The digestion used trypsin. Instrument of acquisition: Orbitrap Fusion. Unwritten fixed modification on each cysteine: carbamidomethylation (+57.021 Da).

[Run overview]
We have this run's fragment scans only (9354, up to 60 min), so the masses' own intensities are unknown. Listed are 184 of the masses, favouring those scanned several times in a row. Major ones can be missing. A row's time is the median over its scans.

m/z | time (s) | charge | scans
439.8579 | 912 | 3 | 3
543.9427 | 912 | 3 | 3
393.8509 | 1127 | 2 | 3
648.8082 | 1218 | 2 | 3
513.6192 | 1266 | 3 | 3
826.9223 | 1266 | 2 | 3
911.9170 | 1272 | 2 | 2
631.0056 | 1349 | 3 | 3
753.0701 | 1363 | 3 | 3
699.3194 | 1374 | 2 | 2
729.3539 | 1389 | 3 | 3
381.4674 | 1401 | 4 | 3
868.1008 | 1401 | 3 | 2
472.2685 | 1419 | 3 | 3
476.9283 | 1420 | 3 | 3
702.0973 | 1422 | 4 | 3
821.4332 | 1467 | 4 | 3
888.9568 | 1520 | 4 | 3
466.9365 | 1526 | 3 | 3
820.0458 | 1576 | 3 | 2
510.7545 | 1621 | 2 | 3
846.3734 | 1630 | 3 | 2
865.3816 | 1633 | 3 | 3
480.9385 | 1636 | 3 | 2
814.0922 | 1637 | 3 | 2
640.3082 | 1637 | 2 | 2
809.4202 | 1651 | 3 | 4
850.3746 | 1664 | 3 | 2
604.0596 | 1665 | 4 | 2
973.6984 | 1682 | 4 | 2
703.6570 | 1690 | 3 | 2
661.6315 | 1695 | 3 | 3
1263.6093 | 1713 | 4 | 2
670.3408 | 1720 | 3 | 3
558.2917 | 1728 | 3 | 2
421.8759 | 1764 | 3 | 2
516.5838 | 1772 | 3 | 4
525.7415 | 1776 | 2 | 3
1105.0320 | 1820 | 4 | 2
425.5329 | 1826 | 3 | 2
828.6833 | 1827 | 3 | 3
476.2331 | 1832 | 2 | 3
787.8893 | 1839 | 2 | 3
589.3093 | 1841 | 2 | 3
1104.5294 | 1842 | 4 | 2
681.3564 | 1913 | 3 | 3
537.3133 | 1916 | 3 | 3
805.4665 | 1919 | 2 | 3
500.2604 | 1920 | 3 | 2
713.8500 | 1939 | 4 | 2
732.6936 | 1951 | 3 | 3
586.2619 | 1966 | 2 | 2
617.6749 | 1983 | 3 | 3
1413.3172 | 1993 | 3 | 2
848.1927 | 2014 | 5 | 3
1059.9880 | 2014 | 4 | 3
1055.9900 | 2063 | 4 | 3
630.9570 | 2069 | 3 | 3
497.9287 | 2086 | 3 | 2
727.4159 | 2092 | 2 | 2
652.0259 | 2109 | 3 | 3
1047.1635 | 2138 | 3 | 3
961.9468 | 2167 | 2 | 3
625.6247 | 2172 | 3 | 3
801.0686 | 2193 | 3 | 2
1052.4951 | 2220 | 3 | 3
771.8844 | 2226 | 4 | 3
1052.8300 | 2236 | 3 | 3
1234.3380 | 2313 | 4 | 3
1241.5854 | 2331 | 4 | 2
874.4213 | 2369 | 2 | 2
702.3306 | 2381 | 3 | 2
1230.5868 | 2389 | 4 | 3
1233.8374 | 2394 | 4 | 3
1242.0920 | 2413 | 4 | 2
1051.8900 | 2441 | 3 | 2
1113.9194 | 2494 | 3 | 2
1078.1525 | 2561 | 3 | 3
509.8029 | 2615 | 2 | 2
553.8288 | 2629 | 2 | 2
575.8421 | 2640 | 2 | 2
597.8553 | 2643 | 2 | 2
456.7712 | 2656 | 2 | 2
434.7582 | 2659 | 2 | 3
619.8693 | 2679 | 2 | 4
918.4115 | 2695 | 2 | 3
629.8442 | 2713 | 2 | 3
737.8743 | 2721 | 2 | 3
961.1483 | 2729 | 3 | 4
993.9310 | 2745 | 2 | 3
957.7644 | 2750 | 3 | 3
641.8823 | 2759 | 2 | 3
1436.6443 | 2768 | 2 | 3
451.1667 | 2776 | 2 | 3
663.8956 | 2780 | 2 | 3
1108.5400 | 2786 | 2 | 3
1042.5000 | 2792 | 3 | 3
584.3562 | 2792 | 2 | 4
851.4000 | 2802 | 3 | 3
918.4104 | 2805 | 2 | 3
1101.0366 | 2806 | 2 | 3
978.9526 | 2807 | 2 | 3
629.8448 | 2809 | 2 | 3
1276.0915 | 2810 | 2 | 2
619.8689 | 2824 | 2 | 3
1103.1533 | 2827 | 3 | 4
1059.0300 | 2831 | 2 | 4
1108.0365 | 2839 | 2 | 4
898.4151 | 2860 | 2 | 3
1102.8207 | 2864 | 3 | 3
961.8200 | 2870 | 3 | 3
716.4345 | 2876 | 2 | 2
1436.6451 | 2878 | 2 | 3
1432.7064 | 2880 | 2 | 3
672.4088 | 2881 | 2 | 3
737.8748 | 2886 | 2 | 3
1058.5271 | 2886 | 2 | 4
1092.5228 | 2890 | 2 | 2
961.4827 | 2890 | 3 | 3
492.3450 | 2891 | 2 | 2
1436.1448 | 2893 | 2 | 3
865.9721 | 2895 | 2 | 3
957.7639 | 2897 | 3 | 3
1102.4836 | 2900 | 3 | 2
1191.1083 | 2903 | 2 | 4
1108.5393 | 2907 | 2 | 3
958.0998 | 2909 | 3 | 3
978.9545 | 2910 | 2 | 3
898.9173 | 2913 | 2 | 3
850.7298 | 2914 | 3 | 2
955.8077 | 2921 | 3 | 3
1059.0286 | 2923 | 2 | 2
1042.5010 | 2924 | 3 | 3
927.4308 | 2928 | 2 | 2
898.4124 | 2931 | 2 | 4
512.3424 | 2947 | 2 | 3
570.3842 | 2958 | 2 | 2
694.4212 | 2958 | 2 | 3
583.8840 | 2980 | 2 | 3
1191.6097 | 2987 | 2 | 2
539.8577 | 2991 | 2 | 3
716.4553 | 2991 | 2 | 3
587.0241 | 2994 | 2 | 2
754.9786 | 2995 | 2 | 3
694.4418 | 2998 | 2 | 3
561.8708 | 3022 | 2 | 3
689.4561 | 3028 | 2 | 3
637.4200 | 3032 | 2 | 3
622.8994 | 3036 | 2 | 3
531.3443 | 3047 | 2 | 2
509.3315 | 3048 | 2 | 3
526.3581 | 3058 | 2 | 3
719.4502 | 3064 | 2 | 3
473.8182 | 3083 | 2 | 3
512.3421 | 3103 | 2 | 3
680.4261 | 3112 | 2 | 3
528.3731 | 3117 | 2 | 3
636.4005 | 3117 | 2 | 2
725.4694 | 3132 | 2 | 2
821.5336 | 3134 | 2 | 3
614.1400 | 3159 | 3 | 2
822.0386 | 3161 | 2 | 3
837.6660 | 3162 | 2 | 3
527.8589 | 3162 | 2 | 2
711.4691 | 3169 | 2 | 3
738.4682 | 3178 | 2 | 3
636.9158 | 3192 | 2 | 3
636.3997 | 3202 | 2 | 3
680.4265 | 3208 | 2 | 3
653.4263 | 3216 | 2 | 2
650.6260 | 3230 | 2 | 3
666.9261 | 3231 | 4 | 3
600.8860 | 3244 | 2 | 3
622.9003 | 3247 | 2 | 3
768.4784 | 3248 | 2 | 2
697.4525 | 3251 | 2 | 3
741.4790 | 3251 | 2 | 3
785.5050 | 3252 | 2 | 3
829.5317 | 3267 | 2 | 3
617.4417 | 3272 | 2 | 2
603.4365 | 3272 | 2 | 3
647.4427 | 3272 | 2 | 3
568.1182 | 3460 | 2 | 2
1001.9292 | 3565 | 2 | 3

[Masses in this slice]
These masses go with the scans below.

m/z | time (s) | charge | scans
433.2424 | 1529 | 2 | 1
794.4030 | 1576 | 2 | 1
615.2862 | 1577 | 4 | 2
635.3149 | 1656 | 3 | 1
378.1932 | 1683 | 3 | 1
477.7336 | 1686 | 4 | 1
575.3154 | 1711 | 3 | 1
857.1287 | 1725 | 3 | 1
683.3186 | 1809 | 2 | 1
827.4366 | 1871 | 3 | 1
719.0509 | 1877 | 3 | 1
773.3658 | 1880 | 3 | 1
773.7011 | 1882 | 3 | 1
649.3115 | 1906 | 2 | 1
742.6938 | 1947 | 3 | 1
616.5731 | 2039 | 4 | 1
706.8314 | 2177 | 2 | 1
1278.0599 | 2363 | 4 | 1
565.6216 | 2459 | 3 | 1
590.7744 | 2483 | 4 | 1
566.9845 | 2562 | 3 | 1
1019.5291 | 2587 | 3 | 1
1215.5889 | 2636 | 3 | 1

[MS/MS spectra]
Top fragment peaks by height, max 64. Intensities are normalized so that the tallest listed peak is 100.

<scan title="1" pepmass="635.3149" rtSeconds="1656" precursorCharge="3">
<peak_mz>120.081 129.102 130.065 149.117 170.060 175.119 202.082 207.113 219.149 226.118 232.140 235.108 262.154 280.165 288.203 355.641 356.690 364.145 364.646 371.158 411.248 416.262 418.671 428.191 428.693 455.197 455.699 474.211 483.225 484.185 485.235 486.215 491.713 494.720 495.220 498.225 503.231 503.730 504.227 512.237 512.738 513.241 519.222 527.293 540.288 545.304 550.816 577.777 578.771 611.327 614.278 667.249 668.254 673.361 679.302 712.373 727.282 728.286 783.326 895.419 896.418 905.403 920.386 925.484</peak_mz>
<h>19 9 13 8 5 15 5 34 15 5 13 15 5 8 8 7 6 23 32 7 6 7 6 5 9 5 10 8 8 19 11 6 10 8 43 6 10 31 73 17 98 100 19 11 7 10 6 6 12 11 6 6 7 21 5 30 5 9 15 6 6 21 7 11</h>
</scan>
Identified fragments:
175.119	y1 +R
411.248	y3 +HV
540.288	y4 +E
611.327	y5 +A
712.373	y6 +T
356.690	y6++
925.484	y9 +GGV
219.149	a2
120.081	immonium F
Best candidate: FVDKVCTEGGVTAEHVR
Conf.: fairly high, 90%
Alternatives: none close

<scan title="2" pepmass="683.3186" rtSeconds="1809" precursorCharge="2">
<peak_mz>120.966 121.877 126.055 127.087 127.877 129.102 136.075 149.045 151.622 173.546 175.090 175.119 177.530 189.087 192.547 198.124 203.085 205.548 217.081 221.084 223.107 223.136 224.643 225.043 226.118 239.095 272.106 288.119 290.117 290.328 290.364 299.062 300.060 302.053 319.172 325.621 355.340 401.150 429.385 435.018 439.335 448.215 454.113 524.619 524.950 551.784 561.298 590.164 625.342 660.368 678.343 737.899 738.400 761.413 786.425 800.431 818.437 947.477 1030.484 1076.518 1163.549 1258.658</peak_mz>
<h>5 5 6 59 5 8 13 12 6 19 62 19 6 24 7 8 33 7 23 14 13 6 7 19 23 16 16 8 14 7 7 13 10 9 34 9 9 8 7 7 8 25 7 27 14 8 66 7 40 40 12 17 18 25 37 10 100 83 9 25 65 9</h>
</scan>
Identified fragments:
175.119	y1 +R
319.172	y3 +GS
448.215	y4 +E
561.298	y5 +L
660.368	y6 +V
761.413	y7 +T
818.437	y8 +G
947.477	y9 +E
1076.518	y10 +E
1163.549	y11 +S
203.085	b2 +AM
290.117	b3 +S
800.431	y8-H2O
272.106	b3-H2O
401.150	b4-H2O
175.090	a2
189.087	int. SE-CO
217.081	int. SE
288.119	int. EGT
Best candidate: AMSEEGTVLEGSR
Conf.: high, 99%
Alternatives: none close

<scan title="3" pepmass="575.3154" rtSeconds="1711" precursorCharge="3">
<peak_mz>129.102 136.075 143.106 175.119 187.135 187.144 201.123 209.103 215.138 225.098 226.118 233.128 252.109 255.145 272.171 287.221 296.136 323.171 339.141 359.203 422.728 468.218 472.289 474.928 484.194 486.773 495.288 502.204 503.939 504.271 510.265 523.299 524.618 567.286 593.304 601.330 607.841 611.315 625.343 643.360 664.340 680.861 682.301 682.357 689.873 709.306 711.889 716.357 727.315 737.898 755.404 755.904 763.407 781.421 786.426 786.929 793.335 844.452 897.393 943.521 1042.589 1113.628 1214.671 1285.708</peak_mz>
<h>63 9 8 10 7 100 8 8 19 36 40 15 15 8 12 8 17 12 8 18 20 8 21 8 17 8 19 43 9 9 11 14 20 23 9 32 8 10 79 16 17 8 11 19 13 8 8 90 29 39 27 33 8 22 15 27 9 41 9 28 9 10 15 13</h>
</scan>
Identified fragments:
175.119	y1 +R
272.171	y2 +P
359.203	y3 +S
472.289	y4 +I
601.330	y5 +E
716.357	y6 +D
844.452	y7 +K
422.728	y7++
943.521	y8 +V
1042.589	y9 +V
1113.628	y10 +A
1214.671	y11 +T
607.841	y11++
1285.708	y12 +A
643.360	y12++
711.889	y13++ +H
474.928	y13+++
755.404	y14++ +S
503.939	y14+++
215.138	b2 +TI
510.265	b5 +SHA
611.315	b6 +T
682.357	b7 +A
781.421	b8 +V
255.145	y2-NH3
593.304	b6-H2O
664.340	b7-H2O
763.407	b8-H2O
187.144	a2
201.123	int. IS
209.103	int. HA
225.098	int. SH
296.136	int. SHA
504.271	y14+++ isotope
755.904	y14++ isotope
Best candidate: TISHATAVVKDEISPR
Conf.: high, 99%
Alternatives: none close

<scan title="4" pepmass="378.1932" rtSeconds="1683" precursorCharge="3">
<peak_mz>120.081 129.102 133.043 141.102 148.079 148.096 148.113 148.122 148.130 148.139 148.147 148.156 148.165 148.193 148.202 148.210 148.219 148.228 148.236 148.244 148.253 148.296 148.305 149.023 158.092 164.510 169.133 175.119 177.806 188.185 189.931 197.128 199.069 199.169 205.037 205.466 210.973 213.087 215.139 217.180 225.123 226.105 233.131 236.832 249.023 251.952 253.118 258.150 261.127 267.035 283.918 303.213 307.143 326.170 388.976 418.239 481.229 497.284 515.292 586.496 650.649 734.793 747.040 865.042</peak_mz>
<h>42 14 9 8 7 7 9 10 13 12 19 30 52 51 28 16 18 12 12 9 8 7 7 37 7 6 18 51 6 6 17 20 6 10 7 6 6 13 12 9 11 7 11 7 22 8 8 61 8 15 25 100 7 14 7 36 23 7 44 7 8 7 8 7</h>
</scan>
Identified fragments:
175.119	y1 +R
303.213	y2 +K
418.239	y3 +D
515.292	y4 +P
258.150	y4++
261.127	b2 +M[Oxidation]L
158.092	y1-NH3
497.284	y4-H2O
197.128	b2-CH4SO
326.170	b3-CH4SO
233.131	a2
Best candidate: M[Oxidation]LELDPDKR
Conf.: high, 98%
Alternatives: none close

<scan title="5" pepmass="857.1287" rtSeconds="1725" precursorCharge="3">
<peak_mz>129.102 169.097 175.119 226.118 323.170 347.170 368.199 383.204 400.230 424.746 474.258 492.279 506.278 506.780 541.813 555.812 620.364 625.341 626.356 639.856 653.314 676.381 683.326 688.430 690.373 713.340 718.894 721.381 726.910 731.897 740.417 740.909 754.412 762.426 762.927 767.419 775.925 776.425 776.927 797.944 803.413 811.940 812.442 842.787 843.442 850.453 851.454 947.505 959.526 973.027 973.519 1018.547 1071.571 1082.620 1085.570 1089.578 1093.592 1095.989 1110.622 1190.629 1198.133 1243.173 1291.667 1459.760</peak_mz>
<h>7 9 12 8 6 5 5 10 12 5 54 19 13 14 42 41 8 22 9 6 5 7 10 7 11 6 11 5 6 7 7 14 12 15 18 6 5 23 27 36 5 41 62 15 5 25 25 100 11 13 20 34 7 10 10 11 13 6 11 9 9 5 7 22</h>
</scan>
Identified fragments:
175.119	y1 +R
400.230	y3 +PQ
625.341	y5 +PQ
850.453	y7 +PQ
947.505	y8 +P
474.258	y8++
1018.547	y9 +A
1089.578	y10 +A
1190.629	y11 +T
1291.667	y12 +T
1459.760	y14 +PA
424.746	b8++
506.278	b9++ +Y
1110.622	b10 +V
555.812	b10++
639.856	b12++ +PA
690.373	b13++ +T
740.909	b14++ +T
776.425	b15++ +A
811.940	b16++ +A
973.027	b19++ +PPQ
1085.570	b21++ +PQ
1198.133	b23++ +PQ
383.204	y3-NH3
721.381	y14-H2O++
620.364	b5-NH3
1093.592	b10-NH3
731.897	b14-H2O++
767.419	b15-H2O++
1082.620	a10
851.454	p-NH3+++
169.097	int. PA
226.118	int. QP
323.170	int. PPQ
506.780	b9++ isotope
776.927	b15++ isotope
812.442	b16++ isotope
Best candidate: RRQPVPGGYVPATTAAPPQPQPQR
Conf.: high, 99%
Alternatives: none close

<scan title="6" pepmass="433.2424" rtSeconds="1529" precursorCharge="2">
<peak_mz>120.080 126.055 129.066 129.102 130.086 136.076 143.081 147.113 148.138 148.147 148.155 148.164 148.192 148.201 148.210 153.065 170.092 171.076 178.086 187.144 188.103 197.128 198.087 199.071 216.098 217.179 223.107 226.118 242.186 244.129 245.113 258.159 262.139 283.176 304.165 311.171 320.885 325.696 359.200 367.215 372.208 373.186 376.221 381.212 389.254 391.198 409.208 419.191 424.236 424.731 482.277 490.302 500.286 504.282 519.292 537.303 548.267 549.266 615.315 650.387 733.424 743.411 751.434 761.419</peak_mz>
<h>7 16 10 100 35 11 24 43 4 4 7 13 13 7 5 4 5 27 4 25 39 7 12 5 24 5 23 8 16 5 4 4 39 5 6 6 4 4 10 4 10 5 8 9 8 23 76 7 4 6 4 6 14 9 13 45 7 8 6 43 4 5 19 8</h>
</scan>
Identified fragments:
147.113	y1 +K
262.139	y2 +D
409.208	y3 +F
537.303	y4 +K
650.387	y5 +L
325.696	y5++
751.434	y6 +T
376.221	y6++
216.098	b2 +NT
129.102	y1-H2O
130.086	y1-NH3
244.129	y2-H2O
245.113	y2-NH3
391.198	y3-H2O
519.292	y4-H2O
733.424	y6-H2O
367.215	y6-H2O++
198.087	b2-H2O
199.071	b2-NH3
311.171	b3-H2O
188.103	a2
424.236	p-H2O++
424.731	p-NH3++
242.186	int. LK
389.254	int. LKF
490.302	int. TLKF
504.282	int. LKFD
120.080	immonium F
Best candidate: NTLKFDK
Conf.: fairly high, 95%
Alternatives: none close

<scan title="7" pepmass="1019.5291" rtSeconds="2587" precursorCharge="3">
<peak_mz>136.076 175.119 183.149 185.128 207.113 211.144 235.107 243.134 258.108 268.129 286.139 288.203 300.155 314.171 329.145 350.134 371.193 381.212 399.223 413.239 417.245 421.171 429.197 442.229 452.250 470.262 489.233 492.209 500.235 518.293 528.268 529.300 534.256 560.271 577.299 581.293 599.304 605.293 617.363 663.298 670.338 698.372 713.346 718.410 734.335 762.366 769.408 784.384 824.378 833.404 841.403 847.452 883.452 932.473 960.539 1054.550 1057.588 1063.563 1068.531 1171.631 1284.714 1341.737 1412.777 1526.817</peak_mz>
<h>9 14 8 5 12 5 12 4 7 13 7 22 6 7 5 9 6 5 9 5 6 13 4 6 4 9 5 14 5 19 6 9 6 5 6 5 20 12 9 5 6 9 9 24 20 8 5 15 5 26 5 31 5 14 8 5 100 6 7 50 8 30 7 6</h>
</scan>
Identified fragments:
175.119	y1 +R
288.203	y2 +L
417.245	y3 +E
518.293	y4 +T
617.363	y5 +V
718.410	y6 +T
847.452	y7 +E
960.539	y8 +I
1057.588	y9 +P
529.300	y9++
1171.631	y10 +N
1284.714	y11 +L
1341.737	y12 +G
1412.777	y13 +A
1526.817	y14 +N
235.107	b2 +AY
421.171	b4 +AD
492.209	b5 +A
605.293	b6 +L
734.335	b7 +E
833.404	b8 +V
932.473	b9 +V
698.372	y13-NH3++
1054.550	y20-NH3++
207.113	a2
577.299	a6
183.149	int. PI-CO
185.128	int. AL
211.144	int. PI
243.134	int. LE
258.108	int. ADA
268.129	int. PST-H2O
286.139	int. PST
300.155	int. DAL
314.171	int. ALE
350.134	int. YAD
371.193	int. ADAL
399.223	int. PSTL
413.239	int. ALEV
429.197	int. DALE
470.262	int. PSTLA
599.304	int. PSTLAE
136.076	immonium Y
Best candidate: AYADALEVVPSTLAENAGLNPIETVTELR
Conf.: high, 99%
Alternatives: none close

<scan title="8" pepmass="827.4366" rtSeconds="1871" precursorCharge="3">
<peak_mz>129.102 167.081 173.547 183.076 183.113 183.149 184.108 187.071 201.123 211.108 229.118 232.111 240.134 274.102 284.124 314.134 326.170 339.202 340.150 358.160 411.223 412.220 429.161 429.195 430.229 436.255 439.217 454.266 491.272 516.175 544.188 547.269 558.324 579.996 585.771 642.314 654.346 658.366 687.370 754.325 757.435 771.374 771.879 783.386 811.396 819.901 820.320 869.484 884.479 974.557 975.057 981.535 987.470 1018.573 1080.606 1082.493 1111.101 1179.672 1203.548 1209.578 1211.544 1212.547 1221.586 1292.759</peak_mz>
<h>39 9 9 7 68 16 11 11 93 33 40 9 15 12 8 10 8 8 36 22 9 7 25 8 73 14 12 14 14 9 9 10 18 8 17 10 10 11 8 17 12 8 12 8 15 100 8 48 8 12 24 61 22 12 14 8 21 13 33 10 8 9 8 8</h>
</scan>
Identified fragments:
884.479	y7
981.535	y8 +P
491.272	y8++
1080.606	y9 +V
1179.672	y10 +V
1292.759	y11 +L
869.484	y16++
974.557	y18++ +PL
1111.101	y21++ +GES
516.175	b5-NH3
585.771	b12-H2O++
642.314	b13-H2O++
232.111	a2
975.057	y18++ isotope
Best candidate: QMGESPLPGGPHLVVPPHHQPLR
Conf.: fairly high, 90%
Alternatives: none close

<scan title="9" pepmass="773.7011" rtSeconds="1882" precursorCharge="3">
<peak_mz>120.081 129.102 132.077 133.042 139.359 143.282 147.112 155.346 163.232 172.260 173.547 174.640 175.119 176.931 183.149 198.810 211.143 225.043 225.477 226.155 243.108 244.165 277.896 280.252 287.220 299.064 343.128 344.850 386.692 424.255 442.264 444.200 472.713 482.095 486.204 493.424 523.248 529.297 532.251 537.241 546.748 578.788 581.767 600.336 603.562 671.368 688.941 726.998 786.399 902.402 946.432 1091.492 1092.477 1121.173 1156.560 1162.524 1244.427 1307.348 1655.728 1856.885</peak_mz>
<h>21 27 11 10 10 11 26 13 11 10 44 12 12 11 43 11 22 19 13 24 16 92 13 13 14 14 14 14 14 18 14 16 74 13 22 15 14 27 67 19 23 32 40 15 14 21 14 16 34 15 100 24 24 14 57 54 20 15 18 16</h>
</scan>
Identified fragments:
147.112	y1 +K
244.165	y2 +P
442.264	y4 +PT
529.297	y5 +S
600.336	y6 +A
671.368	y7 +A
786.399	y8 +D
946.432	y9 +C
1156.560	y11 +PL
578.788	y11++
386.692	b7++
444.200	b8++ +N[Deamidated]
472.713	b9++ +G
1091.492	b10 +F
1162.524	b11 +A
581.767	b11++
129.102	y1-H2O
226.155	y2-H2O
424.255	y4-H2O
537.241	b10-H2O++
183.149	int. PL-CO
211.143	int. PL
486.204	int. PLCD
120.081	immonium F
133.042	immonium C(cam)
Best candidate: SPLHEHAN[Deamidated]GFAPLCDAASPTPK at M+1
Conf.: fairly high, 90%
Alternatives: none close

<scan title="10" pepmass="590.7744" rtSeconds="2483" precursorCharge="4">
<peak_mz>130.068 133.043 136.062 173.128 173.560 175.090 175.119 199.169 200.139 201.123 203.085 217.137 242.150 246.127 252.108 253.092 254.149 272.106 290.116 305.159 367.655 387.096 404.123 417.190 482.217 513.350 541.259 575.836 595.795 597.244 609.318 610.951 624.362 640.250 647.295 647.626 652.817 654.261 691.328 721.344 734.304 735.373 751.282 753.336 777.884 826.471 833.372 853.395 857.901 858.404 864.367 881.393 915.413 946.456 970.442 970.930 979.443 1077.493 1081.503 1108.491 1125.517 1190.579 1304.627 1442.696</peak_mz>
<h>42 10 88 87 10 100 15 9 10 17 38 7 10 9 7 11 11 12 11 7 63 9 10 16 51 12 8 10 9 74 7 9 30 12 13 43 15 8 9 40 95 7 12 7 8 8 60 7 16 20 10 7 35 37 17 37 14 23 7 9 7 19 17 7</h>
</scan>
Identified fragments:
175.119	y1 +R
482.217	y3 +FC
597.244	y4 +D
734.304	y5 +H
367.655	y5++
833.372	y6 +V
417.190	y6++
946.456	y7 +L
1077.493	y8 +M
1190.579	y9 +L
595.795	y9++
1304.627	y10 +N
652.817	y10++
721.344	y11++ +H
777.884	y12++ +L
857.901	y13++ +C
915.413	y14++ +D
979.443	y15++ +Q
203.085	b2 +MA
290.116	b3 +S
970.442	y15-H2O++
970.930	y15-NH3++
272.106	b3-H2O
175.090	a2
173.128	int. SI-CO
201.123	int. SI
242.150	int. IQ
252.108	int. HN
253.092	int. HD
404.123	int. QDC
133.043	immonium C(cam)
858.404	y13++ isotope
Best candidate: MASIQDCLHNLMLVHDFCR
Conf.: high, 99%
Alternatives: none close

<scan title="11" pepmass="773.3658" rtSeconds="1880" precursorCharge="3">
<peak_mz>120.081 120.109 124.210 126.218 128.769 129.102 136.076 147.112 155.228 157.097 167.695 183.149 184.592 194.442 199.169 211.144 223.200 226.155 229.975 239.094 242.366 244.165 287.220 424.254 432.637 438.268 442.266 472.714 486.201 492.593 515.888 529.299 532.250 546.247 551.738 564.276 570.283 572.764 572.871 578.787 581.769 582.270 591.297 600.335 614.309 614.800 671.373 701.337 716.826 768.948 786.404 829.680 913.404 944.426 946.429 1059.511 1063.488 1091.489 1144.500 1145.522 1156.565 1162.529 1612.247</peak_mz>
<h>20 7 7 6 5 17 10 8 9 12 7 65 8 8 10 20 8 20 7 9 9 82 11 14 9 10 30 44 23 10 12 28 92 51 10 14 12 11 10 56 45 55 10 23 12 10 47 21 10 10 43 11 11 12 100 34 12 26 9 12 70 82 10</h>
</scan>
Identified fragments:
147.112	y1 +K
244.165	y2 +P
442.266	y4 +PT
529.299	y5 +S
600.335	y6 +A
671.373	y7 +A
786.404	y8 +D
946.429	y9 +C
1059.511	y10 +L
1156.565	y11 +P
578.787	y11++
614.309	y12++ +A
564.276	b5
701.337	b6 +H
944.426	b9 +AN[Deamidated]G
472.714	b9++
1091.489	b10 +F
546.247	b10++
1162.529	b11 +A
581.769	b11++
129.102	y1-H2O
226.155	y2-H2O
424.254	y4-H2O
572.764	b11-H2O++
157.097	a2
1063.488	a10
183.149	int. PL-CO
211.144	int. PL
486.201	int. PLCD
120.081	immonium F
582.270	b11++ isotope
Best candidate: SPLHEHAN[Deamidated]GFAPLCDAASPTPK
Conf.: fairly high, 90%
Alternatives: none close

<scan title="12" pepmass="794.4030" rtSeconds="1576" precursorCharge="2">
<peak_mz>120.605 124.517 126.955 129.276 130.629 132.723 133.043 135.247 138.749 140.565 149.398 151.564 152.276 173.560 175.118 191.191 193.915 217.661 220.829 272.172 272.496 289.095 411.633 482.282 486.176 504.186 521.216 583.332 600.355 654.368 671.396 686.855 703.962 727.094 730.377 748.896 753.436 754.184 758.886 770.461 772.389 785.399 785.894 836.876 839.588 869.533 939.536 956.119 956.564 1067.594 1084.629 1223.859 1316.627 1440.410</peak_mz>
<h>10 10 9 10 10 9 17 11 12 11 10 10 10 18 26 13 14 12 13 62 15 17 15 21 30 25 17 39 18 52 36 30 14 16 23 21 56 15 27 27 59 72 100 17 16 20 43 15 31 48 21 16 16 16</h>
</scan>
Identified fragments:
175.118	y1 +R
272.172	y2 +P
600.355	y5 +TAR
671.396	y6 +A
770.461	y7 +V
869.533	y8 +V
956.564	y9 +S
1084.629	y10 +Q
686.855	y13++ +CGA
730.377	y14++ +S
758.886	y15++ +G
504.186	b6
1316.627	b14
482.282	y4-NH3
583.332	y5-NH3
654.368	y6-NH3
753.436	y7-NH3
939.536	y9-NH3
1067.594	y10-NH3
486.176	b6-H2O
785.399	p-H2O++
785.894	p-NH3++
289.095	int. CGA
133.043	immonium C(cam)
Best candidate: AGSCGAQSVVATARPR
Conf.: high, 99%
Alternatives: none close

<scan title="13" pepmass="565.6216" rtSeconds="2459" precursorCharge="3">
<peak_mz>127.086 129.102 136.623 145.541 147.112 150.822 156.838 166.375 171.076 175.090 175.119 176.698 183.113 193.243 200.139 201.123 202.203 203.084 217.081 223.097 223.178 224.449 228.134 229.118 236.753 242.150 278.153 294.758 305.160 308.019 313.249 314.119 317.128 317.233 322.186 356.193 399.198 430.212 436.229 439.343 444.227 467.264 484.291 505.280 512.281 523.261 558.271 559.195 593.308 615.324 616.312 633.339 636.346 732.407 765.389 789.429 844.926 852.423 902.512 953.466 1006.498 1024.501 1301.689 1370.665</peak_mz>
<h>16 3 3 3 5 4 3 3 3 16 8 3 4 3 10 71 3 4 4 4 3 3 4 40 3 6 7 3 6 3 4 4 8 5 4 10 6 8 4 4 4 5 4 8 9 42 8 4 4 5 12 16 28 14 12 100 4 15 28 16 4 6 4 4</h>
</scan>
Identified fragments:
175.119	y1 +R
322.186	y2 +F
436.229	y3 +N
523.261	y4 +S
636.346	y5 +I
765.389	y6 +E
852.423	y7 +S
953.466	y8 +T
1024.501	y9 +A
203.084	b2 +AM
317.128	b3 +N
430.212	b4 +I
558.271	b5 +Q
305.160	y2-NH3
1006.498	y9-H2O
175.090	a2
356.193	int. NIQ
Best candidate: AMNIQLATSEISNFR
Conf.: high, 99%
Alternatives: none close

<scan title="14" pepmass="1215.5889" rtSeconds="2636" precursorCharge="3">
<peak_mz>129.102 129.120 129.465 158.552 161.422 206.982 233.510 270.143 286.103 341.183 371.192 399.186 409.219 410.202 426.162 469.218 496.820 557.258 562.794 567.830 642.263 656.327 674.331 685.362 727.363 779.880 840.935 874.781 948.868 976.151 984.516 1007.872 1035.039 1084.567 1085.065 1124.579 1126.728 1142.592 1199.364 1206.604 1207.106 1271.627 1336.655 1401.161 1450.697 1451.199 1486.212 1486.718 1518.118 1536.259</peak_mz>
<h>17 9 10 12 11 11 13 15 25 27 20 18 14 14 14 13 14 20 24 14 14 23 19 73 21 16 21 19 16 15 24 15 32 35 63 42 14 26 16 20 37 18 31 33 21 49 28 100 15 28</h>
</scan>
Identified fragments:
685.362	y7
1124.579	y11
562.794	y11++
840.935	y16++
984.516	y19++ +SSL
1035.039	y20++ +T
1084.567	y21++ +V
1206.604	y23++ +ED
1336.655	y25++ +ME
1401.161	y26++ +E
1450.697	y27++ +V
1486.212	y28++ +A
674.331	b7
409.219	y4-NH3
286.103	b3-H2O
399.186	b4-H2O
557.258	b6-H2O
656.327	b7-H2O
727.363	b8-H2O
270.143	int. ATP
1085.065	y21++ isotope
1207.106	y23++ isotope
1451.199	y27++ isotope
Best candidate: ESSLSAVAVEMEEDVTSSLNTLLDARPDSATPGPR
Conf.: fairly high, 90%
Alternatives: none close

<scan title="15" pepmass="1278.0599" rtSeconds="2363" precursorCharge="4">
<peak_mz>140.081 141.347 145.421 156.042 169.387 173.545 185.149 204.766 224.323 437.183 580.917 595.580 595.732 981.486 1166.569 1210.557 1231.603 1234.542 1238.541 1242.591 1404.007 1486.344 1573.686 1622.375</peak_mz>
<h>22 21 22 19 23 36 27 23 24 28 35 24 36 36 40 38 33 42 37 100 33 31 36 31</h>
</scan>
Identified fragments: nothing assigned
Best candidate: unknown

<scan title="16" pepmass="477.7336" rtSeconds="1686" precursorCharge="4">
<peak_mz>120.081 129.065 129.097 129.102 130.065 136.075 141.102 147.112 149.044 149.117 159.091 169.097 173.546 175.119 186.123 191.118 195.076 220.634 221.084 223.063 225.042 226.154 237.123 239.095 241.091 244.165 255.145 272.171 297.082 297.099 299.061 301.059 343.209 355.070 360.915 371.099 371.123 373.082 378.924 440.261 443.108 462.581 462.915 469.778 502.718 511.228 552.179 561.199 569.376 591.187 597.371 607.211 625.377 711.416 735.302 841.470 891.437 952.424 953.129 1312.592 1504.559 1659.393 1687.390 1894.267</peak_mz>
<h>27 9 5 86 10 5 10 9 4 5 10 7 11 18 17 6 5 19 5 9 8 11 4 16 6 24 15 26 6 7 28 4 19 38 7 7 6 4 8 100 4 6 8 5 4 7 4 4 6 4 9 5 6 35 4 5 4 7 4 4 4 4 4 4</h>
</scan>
Identified fragments:
175.119	y1 +R
272.171	y2 +P
343.209	y3 +A
440.261	y4 +P
220.634	y4++
625.377	y6 +GK
607.211	b5
735.302	b6 +K
255.145	y2-NH3
841.470	y8-H2O
120.081	immonium F
159.091	immonium W
Best candidate: [Gln->pyro-Glu]-QQDDHKGWAFSGKPAPR
Conf.: fairly high, 90%
Alternatives: none close

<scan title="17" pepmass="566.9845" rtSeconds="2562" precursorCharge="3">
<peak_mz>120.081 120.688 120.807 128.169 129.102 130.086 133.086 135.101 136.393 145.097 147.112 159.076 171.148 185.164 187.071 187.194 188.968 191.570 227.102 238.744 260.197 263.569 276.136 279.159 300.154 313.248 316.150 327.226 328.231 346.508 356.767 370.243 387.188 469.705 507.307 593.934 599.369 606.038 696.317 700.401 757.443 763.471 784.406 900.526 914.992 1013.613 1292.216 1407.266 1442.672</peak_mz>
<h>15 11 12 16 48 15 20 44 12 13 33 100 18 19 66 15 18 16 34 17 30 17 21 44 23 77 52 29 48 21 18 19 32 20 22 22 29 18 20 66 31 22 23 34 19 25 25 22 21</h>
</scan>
Identified fragments:
147.112	y1 +K
260.197	y2 +I
763.471	y6
900.526	y7 +H
1013.613	y8 +I
507.307	y8++
599.369	y10++ +LA
700.401	y12++ +SD
187.071	b2 +DA
300.154	b3 +L
387.188	b4 +S
129.102	y1-H2O
130.086	y1-NH3
159.076	a2
316.150	int. LSD
120.081	immonium F
Best candidate: DALSDLAIHFLDKIK
Conf.: high, 99%
Alternatives: none close

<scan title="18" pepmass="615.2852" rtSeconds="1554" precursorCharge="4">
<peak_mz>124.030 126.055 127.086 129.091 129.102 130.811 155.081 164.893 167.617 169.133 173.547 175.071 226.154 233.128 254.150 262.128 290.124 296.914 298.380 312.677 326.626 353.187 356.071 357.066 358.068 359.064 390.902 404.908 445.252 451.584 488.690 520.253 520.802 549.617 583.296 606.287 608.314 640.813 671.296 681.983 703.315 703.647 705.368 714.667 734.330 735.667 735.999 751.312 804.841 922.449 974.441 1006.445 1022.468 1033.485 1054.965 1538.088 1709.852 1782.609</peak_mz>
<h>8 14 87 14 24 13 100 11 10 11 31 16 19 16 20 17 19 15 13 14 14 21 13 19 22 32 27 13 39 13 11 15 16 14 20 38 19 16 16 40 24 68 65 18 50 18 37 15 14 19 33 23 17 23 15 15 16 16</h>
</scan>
Identified fragments:
445.252	y5
608.314	y6 +Y
705.368	y7 +P
353.187	y7++
703.315	y19+++
735.667	y20+++ +P
155.081	b2 +GP
254.150	b3 +V
1033.485	y11-CH4SO
127.086	a2
226.154	a3
735.999	y20+++ isotope
Best candidate: GPVPPPMHHHHHGM[Oxidation]GMPYGGVGR
Conf.: very low, 35%
Alternatives: GPVPPPMHHHHHGMGM[Oxidation]PYGGVGR [very low, 35%]; GPVPPPM[Oxidation]HHHHHGMGMPYGGVGR [very low, 20%]

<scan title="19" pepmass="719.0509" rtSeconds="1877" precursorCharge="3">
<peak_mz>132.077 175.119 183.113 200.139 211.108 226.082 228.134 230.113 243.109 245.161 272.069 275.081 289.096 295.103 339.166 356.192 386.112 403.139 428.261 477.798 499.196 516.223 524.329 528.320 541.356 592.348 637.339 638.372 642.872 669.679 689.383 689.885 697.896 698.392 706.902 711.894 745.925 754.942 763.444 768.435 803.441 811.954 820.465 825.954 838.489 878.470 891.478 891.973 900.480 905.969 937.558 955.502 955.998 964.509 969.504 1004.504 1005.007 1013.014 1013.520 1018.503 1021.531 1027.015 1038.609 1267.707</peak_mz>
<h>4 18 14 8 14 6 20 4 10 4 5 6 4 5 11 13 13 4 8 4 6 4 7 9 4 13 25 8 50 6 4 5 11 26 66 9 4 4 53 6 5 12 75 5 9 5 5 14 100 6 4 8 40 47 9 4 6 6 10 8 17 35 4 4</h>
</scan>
Identified fragments:
175.119	y1 +R
541.356	y4 +PIR
428.261	y7++ +TVN
477.798	y8++ +V
528.320	y9++ +T
592.348	y10++ +Q
642.872	y11++ +T
706.902	y12++ +Q
763.444	y13++ +L
820.465	y14++ +N
900.480	y15++ +C
964.509	y16++ +Q
1021.531	y17++ +N
228.134	b2 +LN
356.192	b3 +Q
516.223	b4 +C
524.329	y4-NH3
638.372	y5-NH3
838.489	y7-NH3
937.558	y8-NH3
1038.609	y9-NH3
1267.707	y11-NH3
697.896	y12-H2O++
698.392	y12-NH3++
811.954	y14-NH3++
891.478	y15-H2O++
891.973	y15-NH3++
955.502	y16-H2O++
955.998	y16-NH3++
1013.014	y17-NH3++
211.108	b2-NH3
339.166	b3-NH3
499.196	b4-NH3
200.139	a2
230.113	int. QT
243.109	int. NQ
275.081	int. CN
289.096	int. QC
403.139	int. NQC
1013.520	y17-NH3++ isotope
Best candidate: LNQCNLQTQTVTVNPIRR
Conf.: high, 99%
Alternatives: none close

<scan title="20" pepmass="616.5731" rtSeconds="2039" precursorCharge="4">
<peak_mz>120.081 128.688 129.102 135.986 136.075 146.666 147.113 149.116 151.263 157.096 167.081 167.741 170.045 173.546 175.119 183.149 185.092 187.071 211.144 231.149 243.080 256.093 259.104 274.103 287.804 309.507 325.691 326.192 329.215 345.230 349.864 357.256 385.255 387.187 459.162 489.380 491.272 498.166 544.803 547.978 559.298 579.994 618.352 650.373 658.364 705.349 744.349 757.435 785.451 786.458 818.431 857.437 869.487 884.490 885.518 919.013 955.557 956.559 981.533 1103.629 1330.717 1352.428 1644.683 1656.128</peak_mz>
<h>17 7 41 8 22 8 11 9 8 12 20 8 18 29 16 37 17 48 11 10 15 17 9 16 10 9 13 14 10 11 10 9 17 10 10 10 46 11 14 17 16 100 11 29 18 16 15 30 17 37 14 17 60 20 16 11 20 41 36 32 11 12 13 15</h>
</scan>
Against scan 8, the neutral mass is about 17.02 Da lighter. Recurring here: that scan's y7, y8, y8++ and y16++.
Identified fragments:
175.119	y1 +R
385.255	y3 +PL
650.373	y5 +HQ
325.691	y5++
884.490	y7 +PH
981.533	y8 +P
491.272	y8++
869.487	y16++
579.994	y16+++
243.080	b2 +[Gln->pyro-Glu]-QM
498.166	b5-H2O
256.093	int. GES-H2O
274.103	int. GES
559.298	int. PGGPHL
Best candidate: [Gln->pyro-Glu]-QMGESPLPGGPHLVVPPHHQPLR
Conf.: fairly high, 90%
Alternatives: none close

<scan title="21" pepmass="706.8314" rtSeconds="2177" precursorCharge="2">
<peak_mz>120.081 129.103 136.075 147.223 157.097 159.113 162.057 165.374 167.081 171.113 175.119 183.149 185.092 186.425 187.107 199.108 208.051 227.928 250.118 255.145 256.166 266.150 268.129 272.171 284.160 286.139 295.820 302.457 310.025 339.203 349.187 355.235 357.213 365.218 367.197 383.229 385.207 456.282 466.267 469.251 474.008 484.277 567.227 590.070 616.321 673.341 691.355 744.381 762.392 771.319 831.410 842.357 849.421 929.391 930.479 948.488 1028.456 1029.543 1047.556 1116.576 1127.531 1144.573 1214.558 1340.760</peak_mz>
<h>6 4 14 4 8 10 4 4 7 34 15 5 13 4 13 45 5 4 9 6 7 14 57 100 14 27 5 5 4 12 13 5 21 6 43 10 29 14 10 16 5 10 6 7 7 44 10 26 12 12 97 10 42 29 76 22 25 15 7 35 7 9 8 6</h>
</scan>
Identified fragments:
175.119	y1 +R
272.171	y2 +P
567.227	y5 +GAS[Phospho]
771.319	y7 +GF
842.357	y8 +A
929.391	y9 +S
1028.456	y10 +V
1127.531	y11 +V
1214.558	y12 +S
199.108	b2 +TP
286.139	b3 +S
385.207	b4 +V
484.277	b5 +V
255.145	y2-NH3
469.251	y5-H3PO4
616.321	y6-H3PO4
673.341	y7-H3PO4
744.381	y8-H3PO4
831.410	y9-H3PO4
930.479	y10-H3PO4
1029.543	y11-H3PO4
1116.576	y12-H3PO4
268.129	b3-H2O
367.197	b4-H2O
466.267	b5-H2O
171.113	a2
357.213	a4
456.282	a5
157.097	int. PS-CO
159.113	int. SV-CO
167.081	int. PS-H2O
185.092	int. PS
187.107	int. SV
266.150	int. PSV-H2O
284.160	int. PSV
383.229	int. PSVV
120.081	immonium F
Best candidate: TPSVVSAGFGAS[Phospho]PR
Conf.: high, 98%
Alternatives: none close

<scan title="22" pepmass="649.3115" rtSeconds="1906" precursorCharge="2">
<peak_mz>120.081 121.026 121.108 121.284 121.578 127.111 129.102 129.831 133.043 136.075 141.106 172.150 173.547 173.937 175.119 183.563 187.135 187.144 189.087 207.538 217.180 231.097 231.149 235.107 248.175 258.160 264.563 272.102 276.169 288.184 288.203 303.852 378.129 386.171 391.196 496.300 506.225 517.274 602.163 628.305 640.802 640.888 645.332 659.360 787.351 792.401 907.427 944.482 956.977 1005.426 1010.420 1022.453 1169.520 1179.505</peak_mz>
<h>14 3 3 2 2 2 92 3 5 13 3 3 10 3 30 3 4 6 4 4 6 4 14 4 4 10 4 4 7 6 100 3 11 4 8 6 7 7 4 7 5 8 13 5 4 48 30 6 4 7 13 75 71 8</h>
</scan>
Identified fragments:
175.119	y1 +R
288.203	y2 +L
517.274	y4 +ND
645.332	y5 +Q
792.401	y6 +F
907.427	y7 +D
1022.453	y8 +D
1169.520	y9 +F
276.169	b2 +KF
391.196	b3 +D
506.225	b4 +D
1010.420	b8
628.305	y5-NH3
1005.426	y8-NH3
258.160	b2-H2O
248.175	a2
640.802	p-NH3++
378.129	int. FDD
120.081	immonium F
Best candidate: KFDDFQNDLR
Conf.: high, 99%
Alternatives: none close

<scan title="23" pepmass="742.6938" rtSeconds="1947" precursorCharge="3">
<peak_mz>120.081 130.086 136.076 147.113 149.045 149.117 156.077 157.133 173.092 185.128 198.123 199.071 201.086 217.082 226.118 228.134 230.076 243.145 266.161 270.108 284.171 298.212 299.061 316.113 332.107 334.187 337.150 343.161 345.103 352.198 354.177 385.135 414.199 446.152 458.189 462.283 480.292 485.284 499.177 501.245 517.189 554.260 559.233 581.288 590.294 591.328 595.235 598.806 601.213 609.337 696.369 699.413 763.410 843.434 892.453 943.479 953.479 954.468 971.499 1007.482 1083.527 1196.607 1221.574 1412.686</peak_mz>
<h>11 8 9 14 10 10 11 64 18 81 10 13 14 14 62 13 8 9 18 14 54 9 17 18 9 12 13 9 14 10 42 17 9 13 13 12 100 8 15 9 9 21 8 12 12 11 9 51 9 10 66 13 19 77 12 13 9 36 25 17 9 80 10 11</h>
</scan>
Identified fragments:
147.113	y1 +K
284.171	y2 +H
480.292	y4 +PV
609.337	y5 +E
696.369	y6 +S
843.434	y7 +F
971.499	y8 +Q
1196.607	y10 +PQ
598.806	y10++
1412.686	y12 +SE
185.128	b2 +LA
298.212	b3 +L
130.086	y1-NH3
266.161	y2-H2O
462.283	y4-H2O
591.328	y5-H2O
953.479	y8-H2O
954.468	y8-NH3
590.294	y10-NH3++
157.133	a2
173.092	int. TA
198.123	int. PQ-CO
199.071	int. DT-H2O
217.082	int. DT
226.118	int. PQ
228.134	int. LN
230.076	int. ND
332.107	int. DDT
334.187	int. PVH
343.161	int. LND
345.103	int. NDD
354.177	int. PQQ
414.199	int. ALND
446.152	int. NDDT
458.189	int. LNDD
501.245	int. PQQF
120.081	immonium F
Best candidate: LALNDDTASEPQQFSEPVHK
Conf.: high, 99%
Alternatives: none close

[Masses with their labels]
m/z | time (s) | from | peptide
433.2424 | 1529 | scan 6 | NTLKFDK
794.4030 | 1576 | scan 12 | AGSCGAQSVVATARPR
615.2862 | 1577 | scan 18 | GPVPPPMHHHHHGM[Oxidation]GMPYGGVGR (site uncertain)
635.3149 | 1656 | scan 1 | FVDKVCTEGGVTAEHVR
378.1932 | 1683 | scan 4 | M[Oxidation]LELDPDKR
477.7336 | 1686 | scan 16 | [Gln->pyro-Glu]-QQDDHKGWAFSGKPAPR
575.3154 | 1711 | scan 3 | TISHATAVVKDEISPR
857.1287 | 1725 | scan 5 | RRQPVPGGYVPATTAAPPQPQPQR
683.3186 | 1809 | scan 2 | AMSEEGTVLEGSR
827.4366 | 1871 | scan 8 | QMGESPLPGGPHLVVPPHHQPLR
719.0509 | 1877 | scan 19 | LNQCNLQTQTVTVNPIRR
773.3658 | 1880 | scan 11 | SPLHEHAN[Deamidated]GFAPLCDAASPTPK
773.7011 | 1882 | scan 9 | SPLHEHAN[Deamidated]GFAPLCDAASPTPK at M+1
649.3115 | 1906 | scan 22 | KFDDFQNDLR
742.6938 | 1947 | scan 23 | LALNDDTASEPQQFSEPVHK
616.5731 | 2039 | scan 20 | [Gln->pyro-Glu]-QMGESPLPGGPHLVVPPHHQPLR
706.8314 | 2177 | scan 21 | TPSVVSAGFGAS[Phospho]PR
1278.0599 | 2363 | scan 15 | unassigned
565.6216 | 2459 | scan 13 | AMNIQLATSEISNFR
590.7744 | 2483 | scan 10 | MASIQDCLHNLMLVHDFCR
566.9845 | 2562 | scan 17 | DALSDLAIHFLDKIK
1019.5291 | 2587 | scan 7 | AYADALEVVPSTLAENAGLNPIETVTELR
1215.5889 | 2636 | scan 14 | ESSLSAVAVEMEEDVTSSLNTLLDARPDSATPGPR